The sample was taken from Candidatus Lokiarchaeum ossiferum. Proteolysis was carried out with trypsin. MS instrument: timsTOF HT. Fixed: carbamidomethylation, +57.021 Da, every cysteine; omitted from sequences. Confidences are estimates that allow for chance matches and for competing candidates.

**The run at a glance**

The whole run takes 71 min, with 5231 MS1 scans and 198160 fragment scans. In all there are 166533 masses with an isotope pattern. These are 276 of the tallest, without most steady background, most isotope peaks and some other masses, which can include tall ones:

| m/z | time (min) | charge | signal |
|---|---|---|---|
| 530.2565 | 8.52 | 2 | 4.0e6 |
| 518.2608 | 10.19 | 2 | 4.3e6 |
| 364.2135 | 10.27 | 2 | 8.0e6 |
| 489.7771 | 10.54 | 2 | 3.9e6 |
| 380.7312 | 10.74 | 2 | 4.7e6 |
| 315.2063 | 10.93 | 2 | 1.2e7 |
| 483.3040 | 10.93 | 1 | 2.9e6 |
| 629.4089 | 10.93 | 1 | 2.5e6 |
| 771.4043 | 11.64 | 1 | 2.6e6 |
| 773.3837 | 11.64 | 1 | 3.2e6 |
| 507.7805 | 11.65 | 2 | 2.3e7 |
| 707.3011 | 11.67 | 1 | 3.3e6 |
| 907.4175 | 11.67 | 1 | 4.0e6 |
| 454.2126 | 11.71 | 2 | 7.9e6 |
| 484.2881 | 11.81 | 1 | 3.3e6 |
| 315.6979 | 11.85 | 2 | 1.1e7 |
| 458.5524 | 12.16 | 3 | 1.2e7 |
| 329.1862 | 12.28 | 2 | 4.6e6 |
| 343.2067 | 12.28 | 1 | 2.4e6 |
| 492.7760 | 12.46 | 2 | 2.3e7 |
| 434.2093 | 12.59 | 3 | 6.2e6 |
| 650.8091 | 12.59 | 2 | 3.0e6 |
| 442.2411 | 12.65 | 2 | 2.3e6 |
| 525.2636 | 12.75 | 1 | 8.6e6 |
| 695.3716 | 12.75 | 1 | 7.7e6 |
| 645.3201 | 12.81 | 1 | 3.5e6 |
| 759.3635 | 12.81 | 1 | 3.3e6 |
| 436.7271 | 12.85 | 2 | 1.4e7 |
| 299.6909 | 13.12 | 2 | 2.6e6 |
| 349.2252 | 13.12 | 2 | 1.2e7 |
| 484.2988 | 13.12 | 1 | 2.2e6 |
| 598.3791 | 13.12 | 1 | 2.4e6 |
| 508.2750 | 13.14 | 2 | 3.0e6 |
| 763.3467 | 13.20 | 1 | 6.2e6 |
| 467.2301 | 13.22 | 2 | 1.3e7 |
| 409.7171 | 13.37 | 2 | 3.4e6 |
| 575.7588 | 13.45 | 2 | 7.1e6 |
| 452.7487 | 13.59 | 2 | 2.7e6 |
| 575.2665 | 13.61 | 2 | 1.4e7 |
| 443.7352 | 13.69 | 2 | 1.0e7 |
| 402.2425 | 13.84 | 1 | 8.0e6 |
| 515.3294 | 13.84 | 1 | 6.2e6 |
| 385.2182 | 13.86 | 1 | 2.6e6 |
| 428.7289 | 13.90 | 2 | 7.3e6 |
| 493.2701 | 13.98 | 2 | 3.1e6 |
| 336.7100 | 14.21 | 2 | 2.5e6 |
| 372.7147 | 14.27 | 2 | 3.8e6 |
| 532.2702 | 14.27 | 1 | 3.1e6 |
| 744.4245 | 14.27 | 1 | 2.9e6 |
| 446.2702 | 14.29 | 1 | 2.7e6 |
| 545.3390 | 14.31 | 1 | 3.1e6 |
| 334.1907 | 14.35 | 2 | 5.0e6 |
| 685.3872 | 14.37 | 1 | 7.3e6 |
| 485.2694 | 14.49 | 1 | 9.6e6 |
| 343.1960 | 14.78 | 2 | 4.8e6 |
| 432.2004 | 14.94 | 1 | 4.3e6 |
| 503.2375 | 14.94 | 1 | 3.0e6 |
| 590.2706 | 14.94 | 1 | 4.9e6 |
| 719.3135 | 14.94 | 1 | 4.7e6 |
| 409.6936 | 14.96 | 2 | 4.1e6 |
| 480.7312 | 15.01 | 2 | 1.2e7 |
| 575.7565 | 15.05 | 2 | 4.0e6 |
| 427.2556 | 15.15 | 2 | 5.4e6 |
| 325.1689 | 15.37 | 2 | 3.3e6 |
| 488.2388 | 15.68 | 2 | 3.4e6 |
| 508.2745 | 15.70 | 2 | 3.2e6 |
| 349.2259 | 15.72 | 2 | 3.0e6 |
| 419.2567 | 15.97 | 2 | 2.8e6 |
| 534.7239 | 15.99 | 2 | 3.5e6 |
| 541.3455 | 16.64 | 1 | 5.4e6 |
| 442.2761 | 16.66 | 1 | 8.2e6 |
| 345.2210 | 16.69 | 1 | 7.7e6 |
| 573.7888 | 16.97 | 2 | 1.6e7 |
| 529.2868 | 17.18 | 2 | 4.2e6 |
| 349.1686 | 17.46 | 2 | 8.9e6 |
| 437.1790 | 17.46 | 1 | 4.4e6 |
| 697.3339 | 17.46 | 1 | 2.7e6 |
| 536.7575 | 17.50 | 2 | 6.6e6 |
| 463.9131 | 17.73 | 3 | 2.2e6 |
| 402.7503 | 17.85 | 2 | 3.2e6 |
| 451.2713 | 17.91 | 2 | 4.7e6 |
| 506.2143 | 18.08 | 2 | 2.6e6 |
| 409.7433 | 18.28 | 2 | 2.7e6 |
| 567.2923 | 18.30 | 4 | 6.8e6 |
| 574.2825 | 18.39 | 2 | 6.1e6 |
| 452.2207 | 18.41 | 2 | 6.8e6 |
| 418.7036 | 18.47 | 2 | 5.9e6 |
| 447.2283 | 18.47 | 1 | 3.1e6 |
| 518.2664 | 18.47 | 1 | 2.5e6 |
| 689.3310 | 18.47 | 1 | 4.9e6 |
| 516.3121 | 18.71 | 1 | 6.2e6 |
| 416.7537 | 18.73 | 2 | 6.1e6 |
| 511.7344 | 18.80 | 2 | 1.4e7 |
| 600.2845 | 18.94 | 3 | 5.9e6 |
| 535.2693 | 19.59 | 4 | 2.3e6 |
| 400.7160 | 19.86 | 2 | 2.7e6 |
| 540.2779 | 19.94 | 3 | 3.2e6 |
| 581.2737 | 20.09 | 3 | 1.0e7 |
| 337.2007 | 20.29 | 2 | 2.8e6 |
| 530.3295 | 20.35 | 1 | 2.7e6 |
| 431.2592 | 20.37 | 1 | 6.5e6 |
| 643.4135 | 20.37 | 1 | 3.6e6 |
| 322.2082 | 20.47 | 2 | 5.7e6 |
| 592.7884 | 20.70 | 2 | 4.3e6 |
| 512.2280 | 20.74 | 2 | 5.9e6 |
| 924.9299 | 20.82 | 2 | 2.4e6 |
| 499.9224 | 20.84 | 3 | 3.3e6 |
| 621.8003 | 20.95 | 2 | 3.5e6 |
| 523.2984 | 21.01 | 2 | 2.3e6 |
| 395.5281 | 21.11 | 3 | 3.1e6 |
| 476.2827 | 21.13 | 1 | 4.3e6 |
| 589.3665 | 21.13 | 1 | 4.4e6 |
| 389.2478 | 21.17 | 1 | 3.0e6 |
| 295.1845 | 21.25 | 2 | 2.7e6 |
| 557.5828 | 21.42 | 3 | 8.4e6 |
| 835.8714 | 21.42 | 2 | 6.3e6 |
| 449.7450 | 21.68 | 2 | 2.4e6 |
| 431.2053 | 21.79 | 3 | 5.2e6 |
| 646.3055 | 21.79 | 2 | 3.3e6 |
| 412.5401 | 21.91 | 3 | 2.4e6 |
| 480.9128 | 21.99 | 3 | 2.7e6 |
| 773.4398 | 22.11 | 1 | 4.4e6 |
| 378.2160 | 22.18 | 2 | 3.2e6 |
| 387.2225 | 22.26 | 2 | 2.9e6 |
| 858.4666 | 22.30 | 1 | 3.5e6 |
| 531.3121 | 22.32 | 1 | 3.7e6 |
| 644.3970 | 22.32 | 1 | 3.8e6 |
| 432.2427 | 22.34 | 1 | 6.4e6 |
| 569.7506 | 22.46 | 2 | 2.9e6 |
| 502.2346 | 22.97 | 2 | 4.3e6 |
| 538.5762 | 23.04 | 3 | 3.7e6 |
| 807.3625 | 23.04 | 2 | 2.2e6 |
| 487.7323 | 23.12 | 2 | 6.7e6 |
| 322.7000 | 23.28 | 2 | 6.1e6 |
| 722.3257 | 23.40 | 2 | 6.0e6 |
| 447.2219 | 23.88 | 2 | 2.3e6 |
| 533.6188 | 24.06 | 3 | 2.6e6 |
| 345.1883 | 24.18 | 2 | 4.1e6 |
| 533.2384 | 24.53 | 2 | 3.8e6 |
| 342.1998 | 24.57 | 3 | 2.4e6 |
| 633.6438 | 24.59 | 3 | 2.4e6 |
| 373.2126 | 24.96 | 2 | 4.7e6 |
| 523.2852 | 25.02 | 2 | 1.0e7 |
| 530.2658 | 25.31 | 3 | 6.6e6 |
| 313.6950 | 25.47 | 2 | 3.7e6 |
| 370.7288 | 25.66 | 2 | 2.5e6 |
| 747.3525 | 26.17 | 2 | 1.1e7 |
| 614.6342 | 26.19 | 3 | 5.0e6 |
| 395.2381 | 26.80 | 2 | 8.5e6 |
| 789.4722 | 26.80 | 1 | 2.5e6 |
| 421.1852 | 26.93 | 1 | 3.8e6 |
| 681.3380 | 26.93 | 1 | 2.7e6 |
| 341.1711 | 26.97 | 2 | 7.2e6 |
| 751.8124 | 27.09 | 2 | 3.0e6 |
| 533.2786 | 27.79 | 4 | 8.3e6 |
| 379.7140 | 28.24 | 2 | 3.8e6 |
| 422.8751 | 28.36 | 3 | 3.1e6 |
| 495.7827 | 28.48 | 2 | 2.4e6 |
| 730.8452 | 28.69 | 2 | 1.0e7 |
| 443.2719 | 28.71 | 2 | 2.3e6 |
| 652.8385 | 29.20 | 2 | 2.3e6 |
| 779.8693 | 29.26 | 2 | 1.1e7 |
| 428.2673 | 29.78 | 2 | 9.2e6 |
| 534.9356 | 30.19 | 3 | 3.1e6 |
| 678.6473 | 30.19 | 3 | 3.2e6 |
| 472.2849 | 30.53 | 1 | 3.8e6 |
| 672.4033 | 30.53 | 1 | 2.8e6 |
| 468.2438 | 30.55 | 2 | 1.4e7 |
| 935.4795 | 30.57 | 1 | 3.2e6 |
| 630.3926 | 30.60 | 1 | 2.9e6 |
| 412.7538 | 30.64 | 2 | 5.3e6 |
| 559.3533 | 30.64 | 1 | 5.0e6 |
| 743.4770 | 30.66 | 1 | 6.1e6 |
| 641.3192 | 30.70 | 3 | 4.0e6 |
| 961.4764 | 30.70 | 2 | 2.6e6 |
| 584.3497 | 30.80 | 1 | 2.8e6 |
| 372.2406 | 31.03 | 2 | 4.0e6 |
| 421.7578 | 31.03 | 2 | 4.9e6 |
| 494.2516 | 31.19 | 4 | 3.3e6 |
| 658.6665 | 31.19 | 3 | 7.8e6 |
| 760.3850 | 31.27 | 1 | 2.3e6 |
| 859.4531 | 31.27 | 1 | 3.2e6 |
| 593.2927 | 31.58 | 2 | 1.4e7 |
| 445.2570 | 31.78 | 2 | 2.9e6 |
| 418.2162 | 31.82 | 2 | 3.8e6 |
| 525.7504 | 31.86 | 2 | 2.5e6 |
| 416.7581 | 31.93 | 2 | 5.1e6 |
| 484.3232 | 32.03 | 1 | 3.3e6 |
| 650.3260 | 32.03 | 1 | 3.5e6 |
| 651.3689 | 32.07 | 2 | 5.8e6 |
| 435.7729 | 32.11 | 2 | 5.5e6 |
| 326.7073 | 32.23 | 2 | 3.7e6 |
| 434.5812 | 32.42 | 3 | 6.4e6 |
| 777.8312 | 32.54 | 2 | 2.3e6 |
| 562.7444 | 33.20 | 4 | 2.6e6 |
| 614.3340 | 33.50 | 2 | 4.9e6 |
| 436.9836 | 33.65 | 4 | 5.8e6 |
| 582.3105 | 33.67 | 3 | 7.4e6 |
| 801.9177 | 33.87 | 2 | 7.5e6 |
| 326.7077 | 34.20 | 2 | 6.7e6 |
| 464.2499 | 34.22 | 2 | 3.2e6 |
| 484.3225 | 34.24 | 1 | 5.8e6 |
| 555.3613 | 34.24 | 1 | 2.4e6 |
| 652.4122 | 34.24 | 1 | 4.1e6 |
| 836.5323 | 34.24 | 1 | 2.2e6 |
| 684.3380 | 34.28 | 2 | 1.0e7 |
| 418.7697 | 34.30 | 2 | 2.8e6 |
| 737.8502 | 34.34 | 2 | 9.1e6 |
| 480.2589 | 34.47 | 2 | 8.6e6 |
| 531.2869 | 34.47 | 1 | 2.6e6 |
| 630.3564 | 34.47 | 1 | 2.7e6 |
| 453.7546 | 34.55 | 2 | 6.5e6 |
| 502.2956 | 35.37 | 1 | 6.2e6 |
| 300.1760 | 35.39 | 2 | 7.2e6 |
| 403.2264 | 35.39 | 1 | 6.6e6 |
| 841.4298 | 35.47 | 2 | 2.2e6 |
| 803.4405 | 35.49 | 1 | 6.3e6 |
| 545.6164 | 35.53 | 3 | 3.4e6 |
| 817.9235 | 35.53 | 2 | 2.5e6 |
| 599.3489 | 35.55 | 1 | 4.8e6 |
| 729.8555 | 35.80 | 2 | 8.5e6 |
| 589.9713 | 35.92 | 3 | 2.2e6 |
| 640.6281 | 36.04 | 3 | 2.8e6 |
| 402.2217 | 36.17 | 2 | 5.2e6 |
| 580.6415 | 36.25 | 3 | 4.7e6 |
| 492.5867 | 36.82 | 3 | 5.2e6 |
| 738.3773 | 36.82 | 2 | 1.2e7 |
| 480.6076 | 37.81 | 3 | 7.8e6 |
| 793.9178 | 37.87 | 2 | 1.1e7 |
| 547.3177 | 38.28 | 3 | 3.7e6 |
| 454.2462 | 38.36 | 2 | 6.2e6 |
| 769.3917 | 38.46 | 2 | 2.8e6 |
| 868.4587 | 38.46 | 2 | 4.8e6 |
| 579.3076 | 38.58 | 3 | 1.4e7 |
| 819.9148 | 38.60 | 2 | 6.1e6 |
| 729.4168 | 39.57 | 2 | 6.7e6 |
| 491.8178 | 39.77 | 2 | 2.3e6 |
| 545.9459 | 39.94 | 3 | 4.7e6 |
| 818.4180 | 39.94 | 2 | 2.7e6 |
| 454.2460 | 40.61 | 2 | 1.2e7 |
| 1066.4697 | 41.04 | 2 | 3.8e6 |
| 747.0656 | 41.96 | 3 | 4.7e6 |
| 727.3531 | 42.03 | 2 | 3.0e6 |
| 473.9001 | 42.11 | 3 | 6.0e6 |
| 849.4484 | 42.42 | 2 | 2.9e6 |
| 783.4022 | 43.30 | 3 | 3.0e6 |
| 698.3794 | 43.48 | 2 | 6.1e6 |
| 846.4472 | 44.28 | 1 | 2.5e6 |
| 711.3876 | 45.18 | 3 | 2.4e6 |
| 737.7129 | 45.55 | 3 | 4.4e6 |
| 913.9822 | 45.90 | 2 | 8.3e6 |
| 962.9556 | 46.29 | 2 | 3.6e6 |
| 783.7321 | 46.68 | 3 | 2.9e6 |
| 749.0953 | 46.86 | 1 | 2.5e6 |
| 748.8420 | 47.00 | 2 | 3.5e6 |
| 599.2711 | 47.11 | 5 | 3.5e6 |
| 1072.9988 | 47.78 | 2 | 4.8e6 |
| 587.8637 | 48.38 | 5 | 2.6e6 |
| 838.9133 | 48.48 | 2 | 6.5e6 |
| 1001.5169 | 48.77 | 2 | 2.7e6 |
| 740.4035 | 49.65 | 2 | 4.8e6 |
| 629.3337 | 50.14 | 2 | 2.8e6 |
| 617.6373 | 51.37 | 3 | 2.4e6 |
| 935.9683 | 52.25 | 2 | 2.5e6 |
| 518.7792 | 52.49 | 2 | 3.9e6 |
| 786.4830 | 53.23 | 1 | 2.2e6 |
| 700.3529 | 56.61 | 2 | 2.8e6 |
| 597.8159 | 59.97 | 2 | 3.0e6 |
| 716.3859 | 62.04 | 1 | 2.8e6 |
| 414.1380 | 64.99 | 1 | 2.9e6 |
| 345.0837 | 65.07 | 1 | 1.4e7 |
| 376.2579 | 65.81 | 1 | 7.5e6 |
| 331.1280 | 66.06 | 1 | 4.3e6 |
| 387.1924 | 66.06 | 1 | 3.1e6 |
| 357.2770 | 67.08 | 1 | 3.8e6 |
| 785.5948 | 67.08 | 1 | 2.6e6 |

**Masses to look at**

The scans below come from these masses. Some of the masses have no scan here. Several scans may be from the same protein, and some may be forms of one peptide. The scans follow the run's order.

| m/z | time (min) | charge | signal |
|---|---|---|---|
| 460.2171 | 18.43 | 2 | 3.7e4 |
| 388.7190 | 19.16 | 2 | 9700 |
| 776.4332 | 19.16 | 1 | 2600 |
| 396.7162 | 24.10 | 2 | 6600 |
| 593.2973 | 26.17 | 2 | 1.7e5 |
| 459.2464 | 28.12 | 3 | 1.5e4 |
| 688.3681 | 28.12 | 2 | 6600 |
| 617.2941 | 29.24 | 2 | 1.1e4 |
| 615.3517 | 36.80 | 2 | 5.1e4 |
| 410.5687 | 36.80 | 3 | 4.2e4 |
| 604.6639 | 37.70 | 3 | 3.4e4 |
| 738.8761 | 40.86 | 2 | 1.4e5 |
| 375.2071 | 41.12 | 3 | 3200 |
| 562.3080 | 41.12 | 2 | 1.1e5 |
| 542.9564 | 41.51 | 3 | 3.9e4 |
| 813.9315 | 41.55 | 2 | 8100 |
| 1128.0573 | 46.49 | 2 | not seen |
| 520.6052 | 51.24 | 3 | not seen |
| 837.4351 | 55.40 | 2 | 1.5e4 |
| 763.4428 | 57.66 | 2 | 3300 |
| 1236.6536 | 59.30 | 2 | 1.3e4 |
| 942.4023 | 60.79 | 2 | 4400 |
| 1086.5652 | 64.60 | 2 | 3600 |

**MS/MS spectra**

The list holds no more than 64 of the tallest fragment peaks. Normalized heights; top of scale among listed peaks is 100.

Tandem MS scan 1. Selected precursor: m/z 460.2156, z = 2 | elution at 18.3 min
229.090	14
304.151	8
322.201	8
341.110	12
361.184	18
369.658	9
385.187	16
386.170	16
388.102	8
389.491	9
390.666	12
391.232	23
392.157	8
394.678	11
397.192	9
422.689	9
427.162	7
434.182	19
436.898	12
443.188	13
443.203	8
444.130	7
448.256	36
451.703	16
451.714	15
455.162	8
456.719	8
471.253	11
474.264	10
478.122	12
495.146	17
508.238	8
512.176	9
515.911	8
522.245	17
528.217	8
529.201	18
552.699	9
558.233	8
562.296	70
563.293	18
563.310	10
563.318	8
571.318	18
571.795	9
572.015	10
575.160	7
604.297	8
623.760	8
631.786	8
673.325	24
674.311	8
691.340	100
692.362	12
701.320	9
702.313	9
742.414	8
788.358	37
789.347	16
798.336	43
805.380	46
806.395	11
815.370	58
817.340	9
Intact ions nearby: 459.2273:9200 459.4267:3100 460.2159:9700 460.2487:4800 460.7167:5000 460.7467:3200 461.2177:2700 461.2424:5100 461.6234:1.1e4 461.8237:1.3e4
Labelled peaks: y3 +PFK at 391.232, y4 +G at 448.256, y5 +N at 562.296, y6 +E at 691.340, y7 +N at 805.380, b2 +NN at 229.090, b5 +ENG at 529.201, y6-H2O at 673.325, y6-NH3 at 674.311, y7-NH3 at 788.358, y7-NH3(2+) at 394.678, b3-NH3 at 341.110, b5-NH3 at 512.176, p-NH3(2+) at 451.703
Hits:
* NNENGPFK (firm, 99%)
From: 2-aminoethylphosphonate--pyruvate transaminase (NEF87_002045, A0ABY6HQH5)

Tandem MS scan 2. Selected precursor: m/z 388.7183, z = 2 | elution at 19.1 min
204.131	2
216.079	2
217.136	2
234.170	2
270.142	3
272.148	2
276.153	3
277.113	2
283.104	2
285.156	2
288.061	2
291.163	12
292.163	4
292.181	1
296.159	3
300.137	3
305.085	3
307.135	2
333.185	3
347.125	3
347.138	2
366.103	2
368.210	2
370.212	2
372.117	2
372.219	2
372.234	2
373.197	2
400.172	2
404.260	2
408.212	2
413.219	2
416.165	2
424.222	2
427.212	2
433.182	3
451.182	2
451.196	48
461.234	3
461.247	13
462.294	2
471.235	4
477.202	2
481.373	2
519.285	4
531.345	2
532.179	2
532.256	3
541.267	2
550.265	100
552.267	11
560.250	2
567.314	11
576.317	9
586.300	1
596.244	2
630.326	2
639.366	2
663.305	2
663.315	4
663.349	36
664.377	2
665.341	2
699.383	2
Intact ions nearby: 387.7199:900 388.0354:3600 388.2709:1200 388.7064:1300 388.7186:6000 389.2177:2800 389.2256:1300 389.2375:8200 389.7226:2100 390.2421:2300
Labelled peaks: y2 +GK at 204.131, y3 +S at 291.163, y4 +C at 451.196, y5 +V at 550.265, y6 +I at 663.349, b6 at 630.326, y4-H2O at 433.182, y5-H2O at 532.256, int VCS at 347.138
Hits:
* IIVCSGK (good, 95%)
From: Iron-sulfur cluster carrier protein (NEF87_003277, A0ABY6HVV8)

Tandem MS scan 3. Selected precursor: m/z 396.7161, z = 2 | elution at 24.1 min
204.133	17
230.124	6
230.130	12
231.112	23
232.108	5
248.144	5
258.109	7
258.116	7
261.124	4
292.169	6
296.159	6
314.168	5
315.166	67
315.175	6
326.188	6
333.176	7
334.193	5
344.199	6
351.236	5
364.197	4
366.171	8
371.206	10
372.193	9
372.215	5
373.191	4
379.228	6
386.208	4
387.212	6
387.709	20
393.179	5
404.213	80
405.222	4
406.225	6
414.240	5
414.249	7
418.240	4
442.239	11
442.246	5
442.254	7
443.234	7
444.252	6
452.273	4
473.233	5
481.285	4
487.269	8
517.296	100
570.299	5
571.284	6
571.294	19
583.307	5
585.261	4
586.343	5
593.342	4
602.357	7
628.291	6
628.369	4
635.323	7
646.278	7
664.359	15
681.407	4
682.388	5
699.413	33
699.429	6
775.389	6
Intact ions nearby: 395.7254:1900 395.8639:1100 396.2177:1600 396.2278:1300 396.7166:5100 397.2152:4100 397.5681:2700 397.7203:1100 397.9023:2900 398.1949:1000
Labelled peaks: y2 +GK at 204.133, y3 +E at 333.176, y4 +A at 404.213, y5 +L at 517.296, y6 +F at 664.359, y3-H2O at 315.166, b3-H2O at 371.206, b3-NH3 at 372.193, b4-H2O at 442.246, b5-H2O at 571.284, p-H2O(2+) at 387.709, int AEG at 258.109, int LAE-H2O at 296.159, int LAE at 314.168
Hits:
* QFLAEGK (firm, 99%)
From: Iron-sulfur cluster carrier protein (NEF87_003277, A0ABY6HVV8)

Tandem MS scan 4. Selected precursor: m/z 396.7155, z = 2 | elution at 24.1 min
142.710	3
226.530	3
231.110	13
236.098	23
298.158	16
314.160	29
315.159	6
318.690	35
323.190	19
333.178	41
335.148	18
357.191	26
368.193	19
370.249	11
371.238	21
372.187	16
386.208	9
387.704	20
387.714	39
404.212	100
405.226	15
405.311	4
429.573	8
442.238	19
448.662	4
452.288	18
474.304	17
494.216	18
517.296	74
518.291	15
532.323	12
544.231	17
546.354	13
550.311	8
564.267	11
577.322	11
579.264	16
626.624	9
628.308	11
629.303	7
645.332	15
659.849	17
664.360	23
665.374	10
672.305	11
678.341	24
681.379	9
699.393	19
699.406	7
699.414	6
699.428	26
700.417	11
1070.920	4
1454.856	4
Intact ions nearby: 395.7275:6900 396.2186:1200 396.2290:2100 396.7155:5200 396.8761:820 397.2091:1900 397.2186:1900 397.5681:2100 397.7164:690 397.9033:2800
The same precursor as scan 3 and at about the same time. Shared peaks include scan 3's y3, y4, y5 and y6.
Labelled peaks: y3 +EGK at 333.178, y4 +A at 404.212, y5 +L at 517.296, y6 +F at 664.360, y4-H2O at 386.208, b3-NH3 at 372.187, b4-H2O at 442.238, b6-H2O at 628.308, b6-NH3 at 629.303, p-H2O(2+) at 387.714
Hits:
* QFLAEGK (good, 95%)
From: Iron-sulfur cluster carrier protein (NEF87_003277, A0ABY6HVV8)

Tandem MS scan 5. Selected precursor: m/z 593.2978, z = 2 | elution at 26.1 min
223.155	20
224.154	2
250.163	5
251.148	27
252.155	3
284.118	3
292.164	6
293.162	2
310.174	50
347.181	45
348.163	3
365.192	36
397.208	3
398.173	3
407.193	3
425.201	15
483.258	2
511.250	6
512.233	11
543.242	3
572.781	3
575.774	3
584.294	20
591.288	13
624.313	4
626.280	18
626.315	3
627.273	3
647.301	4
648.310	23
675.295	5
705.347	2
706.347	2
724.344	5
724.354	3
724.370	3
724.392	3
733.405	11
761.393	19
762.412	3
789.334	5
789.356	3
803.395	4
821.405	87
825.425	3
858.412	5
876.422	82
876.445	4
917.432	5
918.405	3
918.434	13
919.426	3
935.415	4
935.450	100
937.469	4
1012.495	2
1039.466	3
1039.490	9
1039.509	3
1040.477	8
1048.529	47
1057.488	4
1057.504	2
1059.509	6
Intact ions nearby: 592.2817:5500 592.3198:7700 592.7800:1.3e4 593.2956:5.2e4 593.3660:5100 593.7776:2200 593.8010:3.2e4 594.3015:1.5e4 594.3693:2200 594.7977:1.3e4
Labelled peaks: y2 +YK at 310.174, y3 +D at 425.201, y6 +EGI at 724.354, y7 +P at 821.405, y8 +N at 935.450, y9 +L at 1048.529, b2 +HL at 251.148, b3 +N at 365.192, b5 +PE at 591.288, b6 +G at 648.310, b7 +I at 761.393, b8 +D at 876.422, b9 +Y at 1039.490, y2-H2O at 292.164, y3-H2O at 407.193, y6-H2O at 706.347, y7-H2O at 803.395, y8-H2O at 917.432, y8-NH3 at 918.434, b3-H2O at 347.181, b3-NH3 at 348.163, b8-H2O at 858.412, a2 at 223.155, p-H2O(2+) at 584.294, int PEGI at 397.208, int PEGID at 512.233, int PEGIDY at 675.295
Hits:
* HLNPEGIDYK (firm, 99%)
From: 2-aminoethylphosphonate--pyruvate transaminase (NEF87_002045, A0ABY6HQH5)

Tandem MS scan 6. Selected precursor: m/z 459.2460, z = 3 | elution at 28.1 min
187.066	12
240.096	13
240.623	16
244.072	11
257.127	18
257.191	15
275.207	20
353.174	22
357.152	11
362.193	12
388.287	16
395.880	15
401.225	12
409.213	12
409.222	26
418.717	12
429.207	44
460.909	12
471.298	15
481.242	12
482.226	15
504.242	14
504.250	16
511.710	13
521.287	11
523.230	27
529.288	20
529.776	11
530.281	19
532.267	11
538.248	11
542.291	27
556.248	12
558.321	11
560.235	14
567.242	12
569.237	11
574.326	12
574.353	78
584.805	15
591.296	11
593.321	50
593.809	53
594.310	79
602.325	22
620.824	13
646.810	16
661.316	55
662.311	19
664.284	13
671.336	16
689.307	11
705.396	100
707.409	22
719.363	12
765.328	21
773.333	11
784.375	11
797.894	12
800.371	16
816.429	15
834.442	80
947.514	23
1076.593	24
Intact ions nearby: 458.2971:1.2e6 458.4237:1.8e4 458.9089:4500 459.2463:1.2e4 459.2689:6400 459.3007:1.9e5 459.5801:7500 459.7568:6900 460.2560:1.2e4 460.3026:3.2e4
Labelled peaks: y2 +KK at 275.207, y3 +I at 388.287, y5 +DA at 574.353, y6 +M at 705.396, y7 +E at 834.442, y8 +I at 947.514, y10(2+) +QQ at 602.325, b4 at 429.207, b5 +I at 542.291, b6 +E at 671.336, y7-H2O at 816.429, y7-NH3(2+) at 409.213, y9-H2O(2+) at 529.288, y9-NH3(2+) at 529.776, y10-H2O(2+) at 593.321, y10-NH3(2+) at 593.809, b7-H2O at 784.375
Hits:
* TAQQIEMDAIKK (firm, 99%)
From: Iron-sulfur cluster carrier protein (NEF87_003277, A0ABY6HVV8)

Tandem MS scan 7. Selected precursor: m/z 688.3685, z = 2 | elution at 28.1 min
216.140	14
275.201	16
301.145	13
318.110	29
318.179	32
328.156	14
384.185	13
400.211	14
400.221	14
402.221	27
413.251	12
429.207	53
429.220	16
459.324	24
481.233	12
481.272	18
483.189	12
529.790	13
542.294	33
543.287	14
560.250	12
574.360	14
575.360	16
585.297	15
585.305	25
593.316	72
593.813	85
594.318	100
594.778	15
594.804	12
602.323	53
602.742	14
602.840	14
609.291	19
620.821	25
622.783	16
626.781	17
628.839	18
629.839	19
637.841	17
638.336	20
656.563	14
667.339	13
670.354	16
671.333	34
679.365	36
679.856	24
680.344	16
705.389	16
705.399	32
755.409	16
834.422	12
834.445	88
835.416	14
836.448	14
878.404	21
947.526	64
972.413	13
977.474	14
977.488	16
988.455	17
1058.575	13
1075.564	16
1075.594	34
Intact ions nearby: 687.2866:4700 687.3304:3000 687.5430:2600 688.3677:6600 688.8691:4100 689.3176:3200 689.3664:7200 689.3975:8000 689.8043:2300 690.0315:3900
The same neutral mass as scan 6, at another charge and at about the same time. Recurring here: scan 6's b4, b5, b6, y5, y6, y7, y8 and y10(2+).
Labelled peaks: y4 at 459.324, y5 +D at 574.360, y6 +M at 705.399, y7 +E at 834.445, y8 +I at 947.526, y9 +Q at 1075.594, y10(2+) +Q at 602.323, y11(2+) +A at 637.841, b3 +TAQ at 301.145, b4 +Q at 429.207, b5 +I at 542.294, b6 +E at 671.333, b9 +MDA at 988.455, y9-NH3 at 1058.575, y9-NH3(2+) at 529.790, y10-H2O(2+) at 593.316, y10-NH3(2+) at 593.813, y11-H2O(2+) at 628.839, p-H2O(2+) at 679.365, p-NH3(2+) at 679.856, int MDA at 318.110, y10-NH3(2+) isotope at 594.318
Hits:
* TAQQIEMDAIKK (firm, 99%)
From: Iron-sulfur cluster carrier protein (NEF87_003277, A0ABY6HVV8)

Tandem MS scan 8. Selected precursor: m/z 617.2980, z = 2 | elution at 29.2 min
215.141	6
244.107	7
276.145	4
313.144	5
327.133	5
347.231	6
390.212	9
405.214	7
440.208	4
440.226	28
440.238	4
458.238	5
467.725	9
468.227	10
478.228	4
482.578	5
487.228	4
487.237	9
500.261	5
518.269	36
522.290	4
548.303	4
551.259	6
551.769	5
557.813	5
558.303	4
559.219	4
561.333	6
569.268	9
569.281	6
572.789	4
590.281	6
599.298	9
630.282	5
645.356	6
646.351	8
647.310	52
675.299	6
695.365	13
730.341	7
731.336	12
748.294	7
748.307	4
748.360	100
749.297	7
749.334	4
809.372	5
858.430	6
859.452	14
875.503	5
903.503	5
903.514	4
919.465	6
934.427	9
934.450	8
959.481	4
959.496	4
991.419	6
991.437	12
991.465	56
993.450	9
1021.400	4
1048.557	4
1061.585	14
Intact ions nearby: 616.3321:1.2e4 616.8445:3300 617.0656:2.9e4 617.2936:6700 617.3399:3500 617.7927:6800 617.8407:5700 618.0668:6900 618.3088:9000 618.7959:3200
Labelled peaks: y3 +SQR at 390.212, y4 +Q at 518.269, y5 +E at 647.310, y6 +T at 748.360, y7 +W at 934.427, y7(2+) at 467.725, y8 +G at 991.465, y4-H2O at 500.261, y5-NH3 at 630.282, y6-H2O at 730.341, y6-NH3 at 731.336, y8-H2O(2+) at 487.228, b4-H2O at 468.227, b5-H2O at 569.268, a2 at 215.141, int GW at 244.107, int LGWT at 458.238
Hits:
* ELGWTEQSQR (firm, 99%)
From: Tetratricopeptide repeat protein (NEF87_004034, A0ABY6HYW2)

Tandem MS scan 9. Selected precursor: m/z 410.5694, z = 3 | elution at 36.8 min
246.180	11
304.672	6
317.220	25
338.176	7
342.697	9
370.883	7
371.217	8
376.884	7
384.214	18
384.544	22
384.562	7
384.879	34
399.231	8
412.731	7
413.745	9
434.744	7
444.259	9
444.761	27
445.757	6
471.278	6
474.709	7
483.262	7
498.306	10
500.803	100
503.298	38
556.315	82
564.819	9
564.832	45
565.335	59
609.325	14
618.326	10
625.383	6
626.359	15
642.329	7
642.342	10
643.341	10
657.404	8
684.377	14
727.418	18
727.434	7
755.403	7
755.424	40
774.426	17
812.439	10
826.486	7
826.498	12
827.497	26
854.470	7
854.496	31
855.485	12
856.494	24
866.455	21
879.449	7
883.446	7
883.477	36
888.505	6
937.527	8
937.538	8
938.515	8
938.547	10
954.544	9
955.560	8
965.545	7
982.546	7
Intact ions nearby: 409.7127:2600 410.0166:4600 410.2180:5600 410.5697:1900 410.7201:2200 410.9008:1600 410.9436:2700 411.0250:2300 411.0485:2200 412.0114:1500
Labelled peaks: y2 +VK at 246.180, y3 +A at 317.220, y4 +W at 503.298, y5 +D at 618.326, y6 +R at 774.426, y7(2+) +I at 444.259, y8(2+) +L at 500.803, y9(2+) +Q at 564.832, b6 at 727.418, y9-NH3(2+) at 556.315, int LIRD at 498.306, y9(2+) isotope at 565.335
Hits:
* TQLIRDWAVK (firm, 99%)
From: 2-aminoethylphosphonate--pyruvate transaminase (NEF87_002045, A0ABY6HQH5)

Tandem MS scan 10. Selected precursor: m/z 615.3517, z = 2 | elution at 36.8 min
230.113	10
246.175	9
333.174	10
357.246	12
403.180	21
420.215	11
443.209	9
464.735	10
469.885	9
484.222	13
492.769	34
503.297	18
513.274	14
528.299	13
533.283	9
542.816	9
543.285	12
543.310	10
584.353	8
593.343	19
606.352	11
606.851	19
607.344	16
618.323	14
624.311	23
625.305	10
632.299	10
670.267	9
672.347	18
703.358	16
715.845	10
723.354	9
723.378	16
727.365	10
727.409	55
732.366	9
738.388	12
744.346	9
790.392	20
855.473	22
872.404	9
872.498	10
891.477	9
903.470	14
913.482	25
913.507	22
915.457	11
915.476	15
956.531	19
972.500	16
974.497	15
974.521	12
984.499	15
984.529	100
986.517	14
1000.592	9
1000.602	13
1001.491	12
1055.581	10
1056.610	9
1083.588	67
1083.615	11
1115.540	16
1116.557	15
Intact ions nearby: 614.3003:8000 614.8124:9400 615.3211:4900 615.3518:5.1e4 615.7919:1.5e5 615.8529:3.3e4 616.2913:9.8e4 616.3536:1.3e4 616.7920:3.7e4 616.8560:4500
Same neutral mass as scan 9, at another charge and at about the same time. Shared peaks include scan 9's b6, y4 and y5.
Labelled peaks: y4 at 503.297, y5 +D at 618.323, y8 +LIR at 1000.592, b2 +TQ at 230.113, b6 at 727.409, b7 +W at 913.482, b8 +A at 984.529, b8(2+) at 492.769, b9 +V at 1083.588, a8 at 956.531, p-H2O(2+) at 606.352
Hits:
* TQLIRDWAVK (firm, 98%)
From: 2-aminoethylphosphonate--pyruvate transaminase (NEF87_002045, A0ABY6HQH5)

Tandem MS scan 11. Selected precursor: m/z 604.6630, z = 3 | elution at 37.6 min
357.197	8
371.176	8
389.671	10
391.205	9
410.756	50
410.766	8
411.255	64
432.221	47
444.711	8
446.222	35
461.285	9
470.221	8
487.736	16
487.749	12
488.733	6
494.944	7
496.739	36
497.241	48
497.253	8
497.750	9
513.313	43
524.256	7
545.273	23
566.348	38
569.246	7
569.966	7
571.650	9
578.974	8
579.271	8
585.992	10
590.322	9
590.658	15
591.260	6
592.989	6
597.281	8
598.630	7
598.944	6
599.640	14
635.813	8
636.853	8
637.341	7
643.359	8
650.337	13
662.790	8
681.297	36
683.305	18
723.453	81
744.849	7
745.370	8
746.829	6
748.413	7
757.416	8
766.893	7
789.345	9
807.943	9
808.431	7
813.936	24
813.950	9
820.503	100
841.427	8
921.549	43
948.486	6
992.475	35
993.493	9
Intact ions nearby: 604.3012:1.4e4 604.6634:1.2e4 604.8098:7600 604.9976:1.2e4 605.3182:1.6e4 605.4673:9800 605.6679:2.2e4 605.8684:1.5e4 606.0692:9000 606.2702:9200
Labelled peaks: y4 at 513.313, y6 +PI at 723.453, y7 +P at 820.503, y7(2+) at 410.756, y8 +T at 921.549, y8(2+) at 461.285, y10(2+) +PI at 566.348, y14(2+) at 813.936, b6 at 681.297, b7(2+) +P at 389.671, b8(2+) +I at 446.222, b9 +T at 992.475, b9(2+) at 496.739, b10(2+) +P at 545.273, b12(2+) +PI at 650.337, y13-NH3(2+) at 748.413, b9-H2O(2+) at 487.736
Hits:
* GKNDEHPITPPIPQIR (good, 90%)
From: 2-aminoethylphosphonate--pyruvate transaminase (NEF87_002045, A0ABY6HQH5)

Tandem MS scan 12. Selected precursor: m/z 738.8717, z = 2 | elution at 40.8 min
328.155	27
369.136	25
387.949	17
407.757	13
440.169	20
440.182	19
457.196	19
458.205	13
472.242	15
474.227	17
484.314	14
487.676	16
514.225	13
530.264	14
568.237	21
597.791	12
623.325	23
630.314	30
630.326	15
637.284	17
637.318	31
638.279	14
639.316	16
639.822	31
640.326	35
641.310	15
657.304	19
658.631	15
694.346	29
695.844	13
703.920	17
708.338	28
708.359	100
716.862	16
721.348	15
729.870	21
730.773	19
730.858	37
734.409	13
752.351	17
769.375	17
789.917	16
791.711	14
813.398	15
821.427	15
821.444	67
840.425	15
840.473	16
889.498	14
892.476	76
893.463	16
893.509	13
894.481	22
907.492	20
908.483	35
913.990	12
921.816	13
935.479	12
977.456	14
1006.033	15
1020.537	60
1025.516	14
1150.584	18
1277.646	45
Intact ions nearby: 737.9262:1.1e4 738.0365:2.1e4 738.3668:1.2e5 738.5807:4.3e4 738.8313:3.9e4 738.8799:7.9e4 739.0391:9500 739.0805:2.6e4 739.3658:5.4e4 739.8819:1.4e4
Labelled peaks: y5 at 637.318, y6 +A at 708.359, y7 +I at 821.444, y8 +A at 892.476, y9 +Q at 1020.537, y11 +QE at 1277.646, y11(2+) at 639.316, b3 +AQQ at 328.155, b4 +E at 457.196, b7 +QAI at 769.375, b8 +A at 840.425, y11-H2O(2+) at 630.314, y12-H2O(2+) at 694.346, b4-NH3 at 440.182, b5-NH3 at 568.237, b6-H2O at 638.279, b7-NH3 at 752.351, p-H2O(2+) at 729.870, int QQEQ at 514.225
Hits:
* AQQEQAIADEVFK (firm, 99%)
From: Tetratricopeptide repeat protein (NEF87_004034, A0ABY6HYW2)

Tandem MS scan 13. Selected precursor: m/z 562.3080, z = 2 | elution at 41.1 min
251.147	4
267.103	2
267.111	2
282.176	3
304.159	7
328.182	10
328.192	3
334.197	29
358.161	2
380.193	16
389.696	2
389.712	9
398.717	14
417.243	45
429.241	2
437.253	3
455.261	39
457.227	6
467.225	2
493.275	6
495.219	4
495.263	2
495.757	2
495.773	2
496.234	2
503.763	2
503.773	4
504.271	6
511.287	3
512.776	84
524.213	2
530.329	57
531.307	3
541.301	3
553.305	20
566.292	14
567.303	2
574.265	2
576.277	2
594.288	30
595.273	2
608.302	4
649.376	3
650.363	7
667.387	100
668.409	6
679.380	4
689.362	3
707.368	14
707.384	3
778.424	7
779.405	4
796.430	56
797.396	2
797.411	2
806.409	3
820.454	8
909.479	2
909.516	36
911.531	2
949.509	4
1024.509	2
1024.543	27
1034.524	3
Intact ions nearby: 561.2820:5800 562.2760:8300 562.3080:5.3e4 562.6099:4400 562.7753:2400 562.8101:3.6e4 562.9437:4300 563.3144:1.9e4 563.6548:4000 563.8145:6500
Labelled peaks: y2 +ER at 304.159, y3 +I at 417.243, y4 +I at 530.329, y5 +H at 667.387, y5(2+) at 334.197, y6 +E at 796.430, y6(2+) at 398.717, y7 +L at 909.516, y7(2+) at 455.261, y8 +D at 1024.543, y8(2+) at 512.776, b3 +VDL at 328.182, b4 +E at 457.227, b5 +H at 594.288, b6 +I at 707.368, b7 +I at 820.454, b8 +E at 949.509, y5-H2O at 649.376, y5-NH3 at 650.363, y6-H2O at 778.424, y6-NH3 at 779.405, y6-H2O(2+) at 389.712, y8-H2O(2+) at 503.773, b5-H2O at 576.277, b6-H2O at 689.362, a5 at 566.292, a6 at 679.380, p-H2O(2+) at 553.305, int DLE at 358.161, int LEH at 380.193, int LEHI at 493.275, int DLEH at 495.219
Hits:
* VDLEHIIER (firm, 99%)
From: 2-aminoethylphosphonate--pyruvate transaminase (NEF87_002045, A0ABY6HQH5)

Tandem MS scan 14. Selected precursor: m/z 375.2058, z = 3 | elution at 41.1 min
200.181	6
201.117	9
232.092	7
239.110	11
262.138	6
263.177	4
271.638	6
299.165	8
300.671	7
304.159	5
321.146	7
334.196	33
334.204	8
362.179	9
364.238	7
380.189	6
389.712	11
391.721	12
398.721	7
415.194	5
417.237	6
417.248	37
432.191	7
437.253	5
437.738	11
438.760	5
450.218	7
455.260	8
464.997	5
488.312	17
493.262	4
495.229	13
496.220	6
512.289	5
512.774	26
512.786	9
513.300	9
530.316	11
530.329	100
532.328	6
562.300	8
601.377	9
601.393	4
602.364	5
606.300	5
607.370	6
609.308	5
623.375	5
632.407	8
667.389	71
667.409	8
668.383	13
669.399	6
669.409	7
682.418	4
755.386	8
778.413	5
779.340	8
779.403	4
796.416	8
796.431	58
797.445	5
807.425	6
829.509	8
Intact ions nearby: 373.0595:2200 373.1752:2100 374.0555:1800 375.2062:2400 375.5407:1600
The same neutral mass as scan 13, at another charge and at about the same time. Recurring here: scan 13's y3, y4, y5, y5(2+), y6, y6(2+), y7(2+) and y8(2+).
Labelled peaks: y2 +ER at 304.159, y3 +I at 417.248, y4 +I at 530.329, y5 +H at 667.389, y5(2+) at 334.196, y6 +E at 796.431, y6(2+) at 398.721, y7(2+) +L at 455.260, y8(2+) +D at 512.774, y4-NH3 at 513.300, y6-H2O at 778.413, y6-NH3 at 779.403, y6-H2O(2+) at 389.712
Hits:
* VDLEHIIER (firm, 99%)
From: 2-aminoethylphosphonate--pyruvate transaminase (NEF87_002045, A0ABY6HQH5)

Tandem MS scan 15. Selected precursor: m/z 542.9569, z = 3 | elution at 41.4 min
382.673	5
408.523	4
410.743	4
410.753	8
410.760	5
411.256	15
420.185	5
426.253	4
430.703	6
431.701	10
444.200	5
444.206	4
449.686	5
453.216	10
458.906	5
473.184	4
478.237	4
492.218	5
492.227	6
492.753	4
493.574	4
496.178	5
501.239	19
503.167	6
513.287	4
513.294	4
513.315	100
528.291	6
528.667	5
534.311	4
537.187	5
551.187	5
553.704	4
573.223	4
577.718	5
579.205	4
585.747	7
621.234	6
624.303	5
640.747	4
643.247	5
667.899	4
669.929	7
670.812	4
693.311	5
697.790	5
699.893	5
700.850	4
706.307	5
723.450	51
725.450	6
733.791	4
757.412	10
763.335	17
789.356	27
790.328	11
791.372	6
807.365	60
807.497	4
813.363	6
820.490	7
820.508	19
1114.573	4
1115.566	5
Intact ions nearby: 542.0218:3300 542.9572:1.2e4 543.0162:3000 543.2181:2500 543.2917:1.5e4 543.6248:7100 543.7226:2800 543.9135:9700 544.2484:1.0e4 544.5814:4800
Against scan 11, the neutral mass is about 185.12 Da lighter. Shared peaks include that scan's y4, y6, y7 and y7(2+). Shifted by that mass: that scan's b6 to 496.178 (b4 here), b9 to 807.365 (b7 here).
Labelled peaks: y4 at 513.315, y6 +PI at 723.450, y7 +P at 820.508, y7(2+) at 410.753, b4 at 496.178, b6 +PI at 706.307, b7 +T at 807.365, b9(2+) +PP at 501.239, b7-H2O at 789.356, b7-NH3 at 790.328, b8-NH3(2+) at 444.200, b9-H2O(2+) at 492.227
Hits:
* NDEHPITPPIPQIR (good, 90%)
From: 2-aminoethylphosphonate--pyruvate transaminase (NEF87_002045, A0ABY6HQH5)

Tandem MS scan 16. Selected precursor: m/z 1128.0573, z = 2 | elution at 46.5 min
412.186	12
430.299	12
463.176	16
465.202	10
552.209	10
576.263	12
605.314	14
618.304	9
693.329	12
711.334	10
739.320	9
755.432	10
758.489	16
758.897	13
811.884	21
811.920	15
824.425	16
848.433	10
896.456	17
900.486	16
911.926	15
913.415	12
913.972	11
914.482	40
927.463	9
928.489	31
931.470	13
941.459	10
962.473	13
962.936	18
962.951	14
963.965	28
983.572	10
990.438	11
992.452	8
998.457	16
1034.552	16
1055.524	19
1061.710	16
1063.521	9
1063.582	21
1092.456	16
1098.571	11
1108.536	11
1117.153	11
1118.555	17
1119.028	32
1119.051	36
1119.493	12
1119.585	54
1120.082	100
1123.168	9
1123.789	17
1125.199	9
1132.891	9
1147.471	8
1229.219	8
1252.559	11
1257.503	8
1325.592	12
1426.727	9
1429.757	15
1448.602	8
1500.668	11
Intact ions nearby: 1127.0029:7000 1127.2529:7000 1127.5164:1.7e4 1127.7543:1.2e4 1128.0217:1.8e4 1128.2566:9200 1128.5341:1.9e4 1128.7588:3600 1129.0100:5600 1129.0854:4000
Labelled peaks: y4 at 430.299, y16(2+) at 896.456, b4 at 463.176, b5 +I at 576.263, b6 +Y at 739.320, p-H2O(2+) at 1118.555, p-NH3(2+) at 1119.028, p-H2O(2+) isotope at 1119.051
Hits:
* EGFEIYSPEGYHSQTVVAIK selected as M+1 (tentative, 60%)
From: 2-aminoethylphosphonate--pyruvate transaminase (NEF87_002045, A0ABY6HQH5), if the peptide is right

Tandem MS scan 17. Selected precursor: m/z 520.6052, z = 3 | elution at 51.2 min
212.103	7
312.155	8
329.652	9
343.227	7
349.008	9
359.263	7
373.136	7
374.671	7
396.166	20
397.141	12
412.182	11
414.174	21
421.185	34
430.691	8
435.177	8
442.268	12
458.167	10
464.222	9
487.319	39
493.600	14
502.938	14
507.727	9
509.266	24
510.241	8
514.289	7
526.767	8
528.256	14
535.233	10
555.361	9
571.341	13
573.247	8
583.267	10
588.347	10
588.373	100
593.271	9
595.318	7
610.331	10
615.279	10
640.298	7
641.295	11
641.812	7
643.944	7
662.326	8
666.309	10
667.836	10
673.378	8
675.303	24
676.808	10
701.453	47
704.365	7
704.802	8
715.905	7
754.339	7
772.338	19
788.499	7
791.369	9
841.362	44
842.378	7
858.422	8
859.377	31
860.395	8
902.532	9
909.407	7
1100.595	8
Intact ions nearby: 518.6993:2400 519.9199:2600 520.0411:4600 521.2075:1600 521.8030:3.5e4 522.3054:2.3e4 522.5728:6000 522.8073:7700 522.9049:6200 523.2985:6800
Labelled peaks: y3 +VIK at 359.263, y4 +Q at 487.319, y5 +T at 588.373, y6 +L at 701.453, y7 +S at 788.499, y8 +N at 902.532, y12(2+) at 715.905, b3 +EFH at 414.174, b5(2+) +IM at 329.652, b6 +N at 772.338, b7 +S at 859.377, y5-NH3 at 571.341, b3-H2O at 396.166, b5-H2O at 640.298, b6-H2O at 754.339, b7-H2O at 841.362, b7-H2O(2+) at 421.185, b9-H2O(2+) at 528.256, b11-H2O(2+) at 641.812, int LTQV at 442.268
Hits:
* EFHIMNSLTQVIK (good, 90%)
From: Tetratricopeptide repeat protein (NEF87_004034, A0ABY6HYW2)

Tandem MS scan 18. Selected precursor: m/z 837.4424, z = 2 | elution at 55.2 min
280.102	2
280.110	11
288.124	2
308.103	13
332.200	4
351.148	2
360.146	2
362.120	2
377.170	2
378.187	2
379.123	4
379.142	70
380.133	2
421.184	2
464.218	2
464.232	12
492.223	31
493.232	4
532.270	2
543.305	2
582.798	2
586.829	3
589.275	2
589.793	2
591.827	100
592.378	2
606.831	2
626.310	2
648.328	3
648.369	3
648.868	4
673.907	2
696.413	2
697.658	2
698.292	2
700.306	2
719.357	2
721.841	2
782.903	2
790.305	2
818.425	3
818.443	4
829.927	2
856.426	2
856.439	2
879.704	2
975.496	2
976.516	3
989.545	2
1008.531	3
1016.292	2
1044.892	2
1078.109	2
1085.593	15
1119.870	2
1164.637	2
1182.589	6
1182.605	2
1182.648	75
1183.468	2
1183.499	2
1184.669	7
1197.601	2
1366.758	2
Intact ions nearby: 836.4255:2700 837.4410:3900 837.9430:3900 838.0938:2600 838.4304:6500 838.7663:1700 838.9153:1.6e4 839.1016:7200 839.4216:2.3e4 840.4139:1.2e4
Labelled peaks: y6 at 648.328, y8 +AV at 818.443, y11 +PGI at 1085.593, y11(2+) at 543.305, y12 +P at 1182.648, y12(2+) at 591.827, y13(2+) +L at 648.369, y14 +A at 1366.758, b2 +CF at 308.103, b3 +A at 379.142, b4 +L at 492.223, b5 +P at 589.275, b8 +PGI at 856.439, y3-NH3 at 360.146, y12-H2O at 1164.637, b10-H2O at 1008.531, a2 at 280.110, a3 at 351.148, a4 at 464.232, y13(2+) isotope at 648.868
Hits:
* CFALPPGIAVSAISDR (good, 90%)
From: 2-aminoethylphosphonate--pyruvate transaminase (NEF87_002045, A0ABY6HQH5)

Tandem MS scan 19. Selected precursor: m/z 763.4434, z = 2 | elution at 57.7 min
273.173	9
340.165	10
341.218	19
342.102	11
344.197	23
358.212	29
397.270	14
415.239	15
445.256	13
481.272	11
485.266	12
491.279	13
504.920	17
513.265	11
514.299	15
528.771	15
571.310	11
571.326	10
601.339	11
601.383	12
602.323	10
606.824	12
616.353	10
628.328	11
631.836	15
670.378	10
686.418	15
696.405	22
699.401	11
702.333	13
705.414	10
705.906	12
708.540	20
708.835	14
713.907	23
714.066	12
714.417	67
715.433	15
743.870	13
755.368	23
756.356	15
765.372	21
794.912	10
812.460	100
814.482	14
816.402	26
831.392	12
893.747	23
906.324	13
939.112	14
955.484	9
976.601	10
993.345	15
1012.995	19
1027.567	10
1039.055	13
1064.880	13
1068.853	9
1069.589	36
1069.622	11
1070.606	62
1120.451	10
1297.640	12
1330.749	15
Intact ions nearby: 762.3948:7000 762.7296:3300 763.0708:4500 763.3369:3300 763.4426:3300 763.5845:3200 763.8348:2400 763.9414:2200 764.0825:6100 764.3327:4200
Labelled peaks: y5 at 602.323, y7 +PI at 812.460, y10 +GSI at 1069.589, y13(2+) +PFL at 713.907, b3 +VPF at 344.197, b5 +LG at 514.299, b6 +S at 601.339, b7 +I at 714.417, b7-H2O at 696.405, a7 at 686.418, int PFL at 358.212
Hits:
* VPFLGSIPIEQGIR (firm, 99%)
From: Iron-sulfur cluster carrier protein (NEF87_003277, A0ABY6HVV8)

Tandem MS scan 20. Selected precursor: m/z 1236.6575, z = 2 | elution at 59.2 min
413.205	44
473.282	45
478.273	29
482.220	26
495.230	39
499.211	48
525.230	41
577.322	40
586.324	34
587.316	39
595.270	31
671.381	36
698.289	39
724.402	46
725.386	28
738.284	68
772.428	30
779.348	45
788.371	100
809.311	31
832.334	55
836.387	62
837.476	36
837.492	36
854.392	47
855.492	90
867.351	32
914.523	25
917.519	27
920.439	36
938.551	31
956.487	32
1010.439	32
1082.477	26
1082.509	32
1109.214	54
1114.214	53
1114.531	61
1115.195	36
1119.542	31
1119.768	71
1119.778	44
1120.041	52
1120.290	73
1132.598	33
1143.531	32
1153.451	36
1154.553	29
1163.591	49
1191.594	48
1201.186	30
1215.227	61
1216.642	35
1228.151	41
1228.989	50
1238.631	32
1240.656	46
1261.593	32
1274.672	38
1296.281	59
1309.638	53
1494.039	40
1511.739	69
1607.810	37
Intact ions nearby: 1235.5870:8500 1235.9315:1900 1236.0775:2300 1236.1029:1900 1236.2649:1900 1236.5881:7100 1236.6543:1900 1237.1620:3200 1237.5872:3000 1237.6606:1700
Labelled peaks: y5 at 586.324, y8 +GVL at 855.492, b4 at 478.273, b6 +VF at 724.402, b7 +I at 837.492, b8 +T at 938.551, b21(2+) at 1163.591, y8-H2O at 837.476, p-NH3(2+) at 1228.151
Hits:
* KYSVVFITFNETSTGVLNPLDK (good, 90%)
From: 2-aminoethylphosphonate--pyruvate transaminase (NEF87_002045, A0ABY6HQH5)

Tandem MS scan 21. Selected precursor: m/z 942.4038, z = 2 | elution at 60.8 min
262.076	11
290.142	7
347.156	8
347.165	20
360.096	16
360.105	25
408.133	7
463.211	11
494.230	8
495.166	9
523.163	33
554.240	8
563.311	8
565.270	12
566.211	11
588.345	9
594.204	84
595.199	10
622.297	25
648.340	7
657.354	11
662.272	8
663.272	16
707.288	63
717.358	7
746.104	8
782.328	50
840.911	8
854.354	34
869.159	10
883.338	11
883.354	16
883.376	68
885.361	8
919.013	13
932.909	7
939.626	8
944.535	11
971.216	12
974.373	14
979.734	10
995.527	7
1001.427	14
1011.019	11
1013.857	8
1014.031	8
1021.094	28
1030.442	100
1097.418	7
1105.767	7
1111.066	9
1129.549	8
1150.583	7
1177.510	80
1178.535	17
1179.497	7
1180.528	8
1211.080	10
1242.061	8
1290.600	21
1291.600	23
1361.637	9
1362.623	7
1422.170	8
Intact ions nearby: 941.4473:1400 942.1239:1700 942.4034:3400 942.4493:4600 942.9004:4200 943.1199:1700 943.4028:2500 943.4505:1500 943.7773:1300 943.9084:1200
Labelled peaks: y2 +DR at 290.142, y3 +G at 347.165, y4 +F at 494.230, y5 +A at 565.270, y6 +G at 622.297, y7 +C at 782.328, y8 +T at 883.376, y9 +F at 1030.442, y10 +F at 1177.510, y11 +L at 1290.600, y12 +A at 1361.637, b3 +DDE at 360.105, b4 +Y at 523.163, b5 +A at 594.204, b6 +L at 707.288, b7 +F at 854.354, b8 +F at 1001.427, a5 at 566.211, y11 isotope at 1291.600
Hits:
* DDEYALFFTCGAFGDR (firm, 99%)
From: 2-aminoethylphosphonate--pyruvate transaminase (NEF87_002045, A0ABY6HQH5)

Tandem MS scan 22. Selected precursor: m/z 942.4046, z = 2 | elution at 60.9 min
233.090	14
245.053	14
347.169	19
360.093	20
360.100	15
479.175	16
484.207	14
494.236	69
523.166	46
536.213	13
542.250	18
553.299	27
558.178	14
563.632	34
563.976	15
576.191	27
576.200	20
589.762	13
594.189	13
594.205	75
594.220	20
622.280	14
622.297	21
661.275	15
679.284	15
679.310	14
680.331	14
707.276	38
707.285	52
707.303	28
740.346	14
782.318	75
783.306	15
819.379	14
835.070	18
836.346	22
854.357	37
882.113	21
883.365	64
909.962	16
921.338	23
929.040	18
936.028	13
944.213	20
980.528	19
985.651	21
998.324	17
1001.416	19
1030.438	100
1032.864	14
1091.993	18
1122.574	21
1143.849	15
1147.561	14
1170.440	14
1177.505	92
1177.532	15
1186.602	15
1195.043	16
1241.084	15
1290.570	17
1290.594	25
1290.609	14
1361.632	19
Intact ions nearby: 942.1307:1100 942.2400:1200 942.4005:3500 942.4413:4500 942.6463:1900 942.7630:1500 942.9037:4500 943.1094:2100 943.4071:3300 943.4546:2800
Same precursor as scan 21 and at about the same time. Recurring here: that scan's y4, y6, y7, y8, y9, y10, y11 and y12.
Labelled peaks: y3 +GDR at 347.169, y4 +F at 494.236, y6 +GA at 622.297, y7 +C at 782.318, y8 +T at 883.365, y9 +F at 1030.438, y10 +F at 1177.505, y11 +L at 1290.594, y12 +A at 1361.632, b3 +DDE at 360.100, b4 +Y at 523.166, b5 +A at 594.205, b6 +L at 707.285, b7 +F at 854.357, b8 +F at 1001.416, b5-H2O at 576.191, b7-H2O at 836.346, int DEYA at 479.175
Hits:
* DDEYALFFTCGAFGDR (firm, 99%)
From: 2-aminoethylphosphonate--pyruvate transaminase (NEF87_002045, A0ABY6HQH5)

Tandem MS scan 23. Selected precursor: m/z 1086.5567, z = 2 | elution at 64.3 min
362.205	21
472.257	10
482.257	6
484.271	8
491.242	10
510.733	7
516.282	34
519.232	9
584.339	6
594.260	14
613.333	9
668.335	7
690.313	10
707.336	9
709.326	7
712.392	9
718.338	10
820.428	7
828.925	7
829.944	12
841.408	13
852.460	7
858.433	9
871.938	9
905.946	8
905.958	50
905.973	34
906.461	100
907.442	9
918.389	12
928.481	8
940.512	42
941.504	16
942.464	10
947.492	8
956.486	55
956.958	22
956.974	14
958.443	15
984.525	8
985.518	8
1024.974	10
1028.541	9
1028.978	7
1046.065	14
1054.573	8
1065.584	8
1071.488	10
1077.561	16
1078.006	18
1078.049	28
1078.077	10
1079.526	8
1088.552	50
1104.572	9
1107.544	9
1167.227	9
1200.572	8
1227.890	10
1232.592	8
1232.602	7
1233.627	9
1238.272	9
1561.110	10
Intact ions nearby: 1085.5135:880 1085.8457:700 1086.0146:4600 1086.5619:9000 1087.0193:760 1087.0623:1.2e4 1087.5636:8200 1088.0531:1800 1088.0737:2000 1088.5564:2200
Labelled peaks: y5 at 594.260, y6 +L at 707.336, y7 +I at 820.428, y10 +PEW at 1232.602, y14(2+) at 828.925, y16(2+) +PG at 905.958, y17(2+) +T at 956.486, b3 +LFT at 362.205, b5 +PG at 516.282, b6 +P at 613.333, b7 +V at 712.392, b9 +EV at 940.512, y6-NH3 at 690.313, y17-H2O(2+) at 947.492, p-H2O(2+) at 1077.561, p-NH3(2+) at 1078.049, y16(2+) isotope at 906.461
Hits:
* LFTPGPVEVPEWILNEM[Oxidation]GK (firm, 99%)
From: 2-aminoethylphosphonate--pyruvate transaminase (NEF87_002045, A0ABY6HQH5)

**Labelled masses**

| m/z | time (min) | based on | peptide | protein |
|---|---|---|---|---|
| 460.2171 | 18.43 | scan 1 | NNENGPFK | 2-aminoethylphosphonate--pyruvate transaminase (A0ABY6HQH5) |
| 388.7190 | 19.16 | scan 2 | IIVCSGK | Iron-sulfur cluster carrier protein (A0ABY6HVV8) |
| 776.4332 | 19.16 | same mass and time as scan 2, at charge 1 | IIVCSGK | Iron-sulfur cluster carrier protein (A0ABY6HVV8) |
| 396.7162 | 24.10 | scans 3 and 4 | QFLAEGK | Iron-sulfur cluster carrier protein (A0ABY6HVV8) |
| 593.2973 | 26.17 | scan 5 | HLNPEGIDYK | 2-aminoethylphosphonate--pyruvate transaminase (A0ABY6HQH5) |
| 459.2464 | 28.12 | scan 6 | TAQQIEMDAIKK | Iron-sulfur cluster carrier protein (A0ABY6HVV8) |
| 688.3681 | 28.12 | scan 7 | TAQQIEMDAIKK | Iron-sulfur cluster carrier protein (A0ABY6HVV8) |
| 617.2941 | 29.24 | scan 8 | ELGWTEQSQR | Tetratricopeptide repeat protein (A0ABY6HYW2) |
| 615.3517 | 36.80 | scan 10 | TQLIRDWAVK | 2-aminoethylphosphonate--pyruvate transaminase (A0ABY6HQH5) |
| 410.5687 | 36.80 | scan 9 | TQLIRDWAVK | 2-aminoethylphosphonate--pyruvate transaminase (A0ABY6HQH5) |
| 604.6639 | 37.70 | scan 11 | GKNDEHPITPPIPQIR | 2-aminoethylphosphonate--pyruvate transaminase (A0ABY6HQH5) |
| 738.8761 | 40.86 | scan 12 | AQQEQAIADEVFK | Tetratricopeptide repeat protein (A0ABY6HYW2) |
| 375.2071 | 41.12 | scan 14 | VDLEHIIER | 2-aminoethylphosphonate--pyruvate transaminase (A0ABY6HQH5) |
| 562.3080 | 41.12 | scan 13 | VDLEHIIER | 2-aminoethylphosphonate--pyruvate transaminase (A0ABY6HQH5) |
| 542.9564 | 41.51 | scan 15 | NDEHPITPPIPQIR | 2-aminoethylphosphonate--pyruvate transaminase (A0ABY6HQH5) |
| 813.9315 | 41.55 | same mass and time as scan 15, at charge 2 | NDEHPITPPIPQIR | 2-aminoethylphosphonate--pyruvate transaminase (A0ABY6HQH5) |
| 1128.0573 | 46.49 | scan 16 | EGFEIYSPEGYHSQTVVAIK selected as M+1 (uncertain) | 2-aminoethylphosphonate--pyruvate transaminase (A0ABY6HQH5), if the peptide is right |
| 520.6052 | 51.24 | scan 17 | EFHIMNSLTQVIK | Tetratricopeptide repeat protein (A0ABY6HYW2) |
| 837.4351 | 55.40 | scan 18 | CFALPPGIAVSAISDR | 2-aminoethylphosphonate--pyruvate transaminase (A0ABY6HQH5) |
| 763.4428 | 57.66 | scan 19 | VPFLGSIPIEQGIR | Iron-sulfur cluster carrier protein (A0ABY6HVV8) |
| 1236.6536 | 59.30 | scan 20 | KYSVVFITFNETSTGVLNPLDK | 2-aminoethylphosphonate--pyruvate transaminase (A0ABY6HQH5) |
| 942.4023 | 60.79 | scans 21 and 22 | DDEYALFFTCGAFGDR | 2-aminoethylphosphonate--pyruvate transaminase (A0ABY6HQH5) |
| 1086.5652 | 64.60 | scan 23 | LFTPGPVEVPEWILNEM[Oxidation]GK | 2-aminoethylphosphonate--pyruvate transaminase (A0ABY6HQH5) |

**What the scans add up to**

- Scans 1, 5, 9, 10, 11, 13, 14, 15, 18, 20, 21, 22 and 23: 10 peptides of 2-aminoethylphosphonate--pyruvate transaminase (NEF87_002045, A0ABY6HQH5). These scans cover residues 5-33, 85-100, 138-159, 201-216, 240-255, 259-267, 280-289 and 310-317 of its 379 residues. Scan 16 may belong here too.
- Scans 2, 3, 4, 6, 7 and 19: 4 peptides of Iron-sulfur cluster carrier protein (NEF87_003277, A0ABY6HVV8). These scans cover residues 23-34, 43-49, 142-148 and 246-259 of its 293 residues.
- Scans 8, 12 and 17: 3 peptides of Tetratricopeptide repeat protein (NEF87_004034, A0ABY6HYW2). These scans cover residues 413-422, 487-499 and 2098-2110 of its 2274 residues.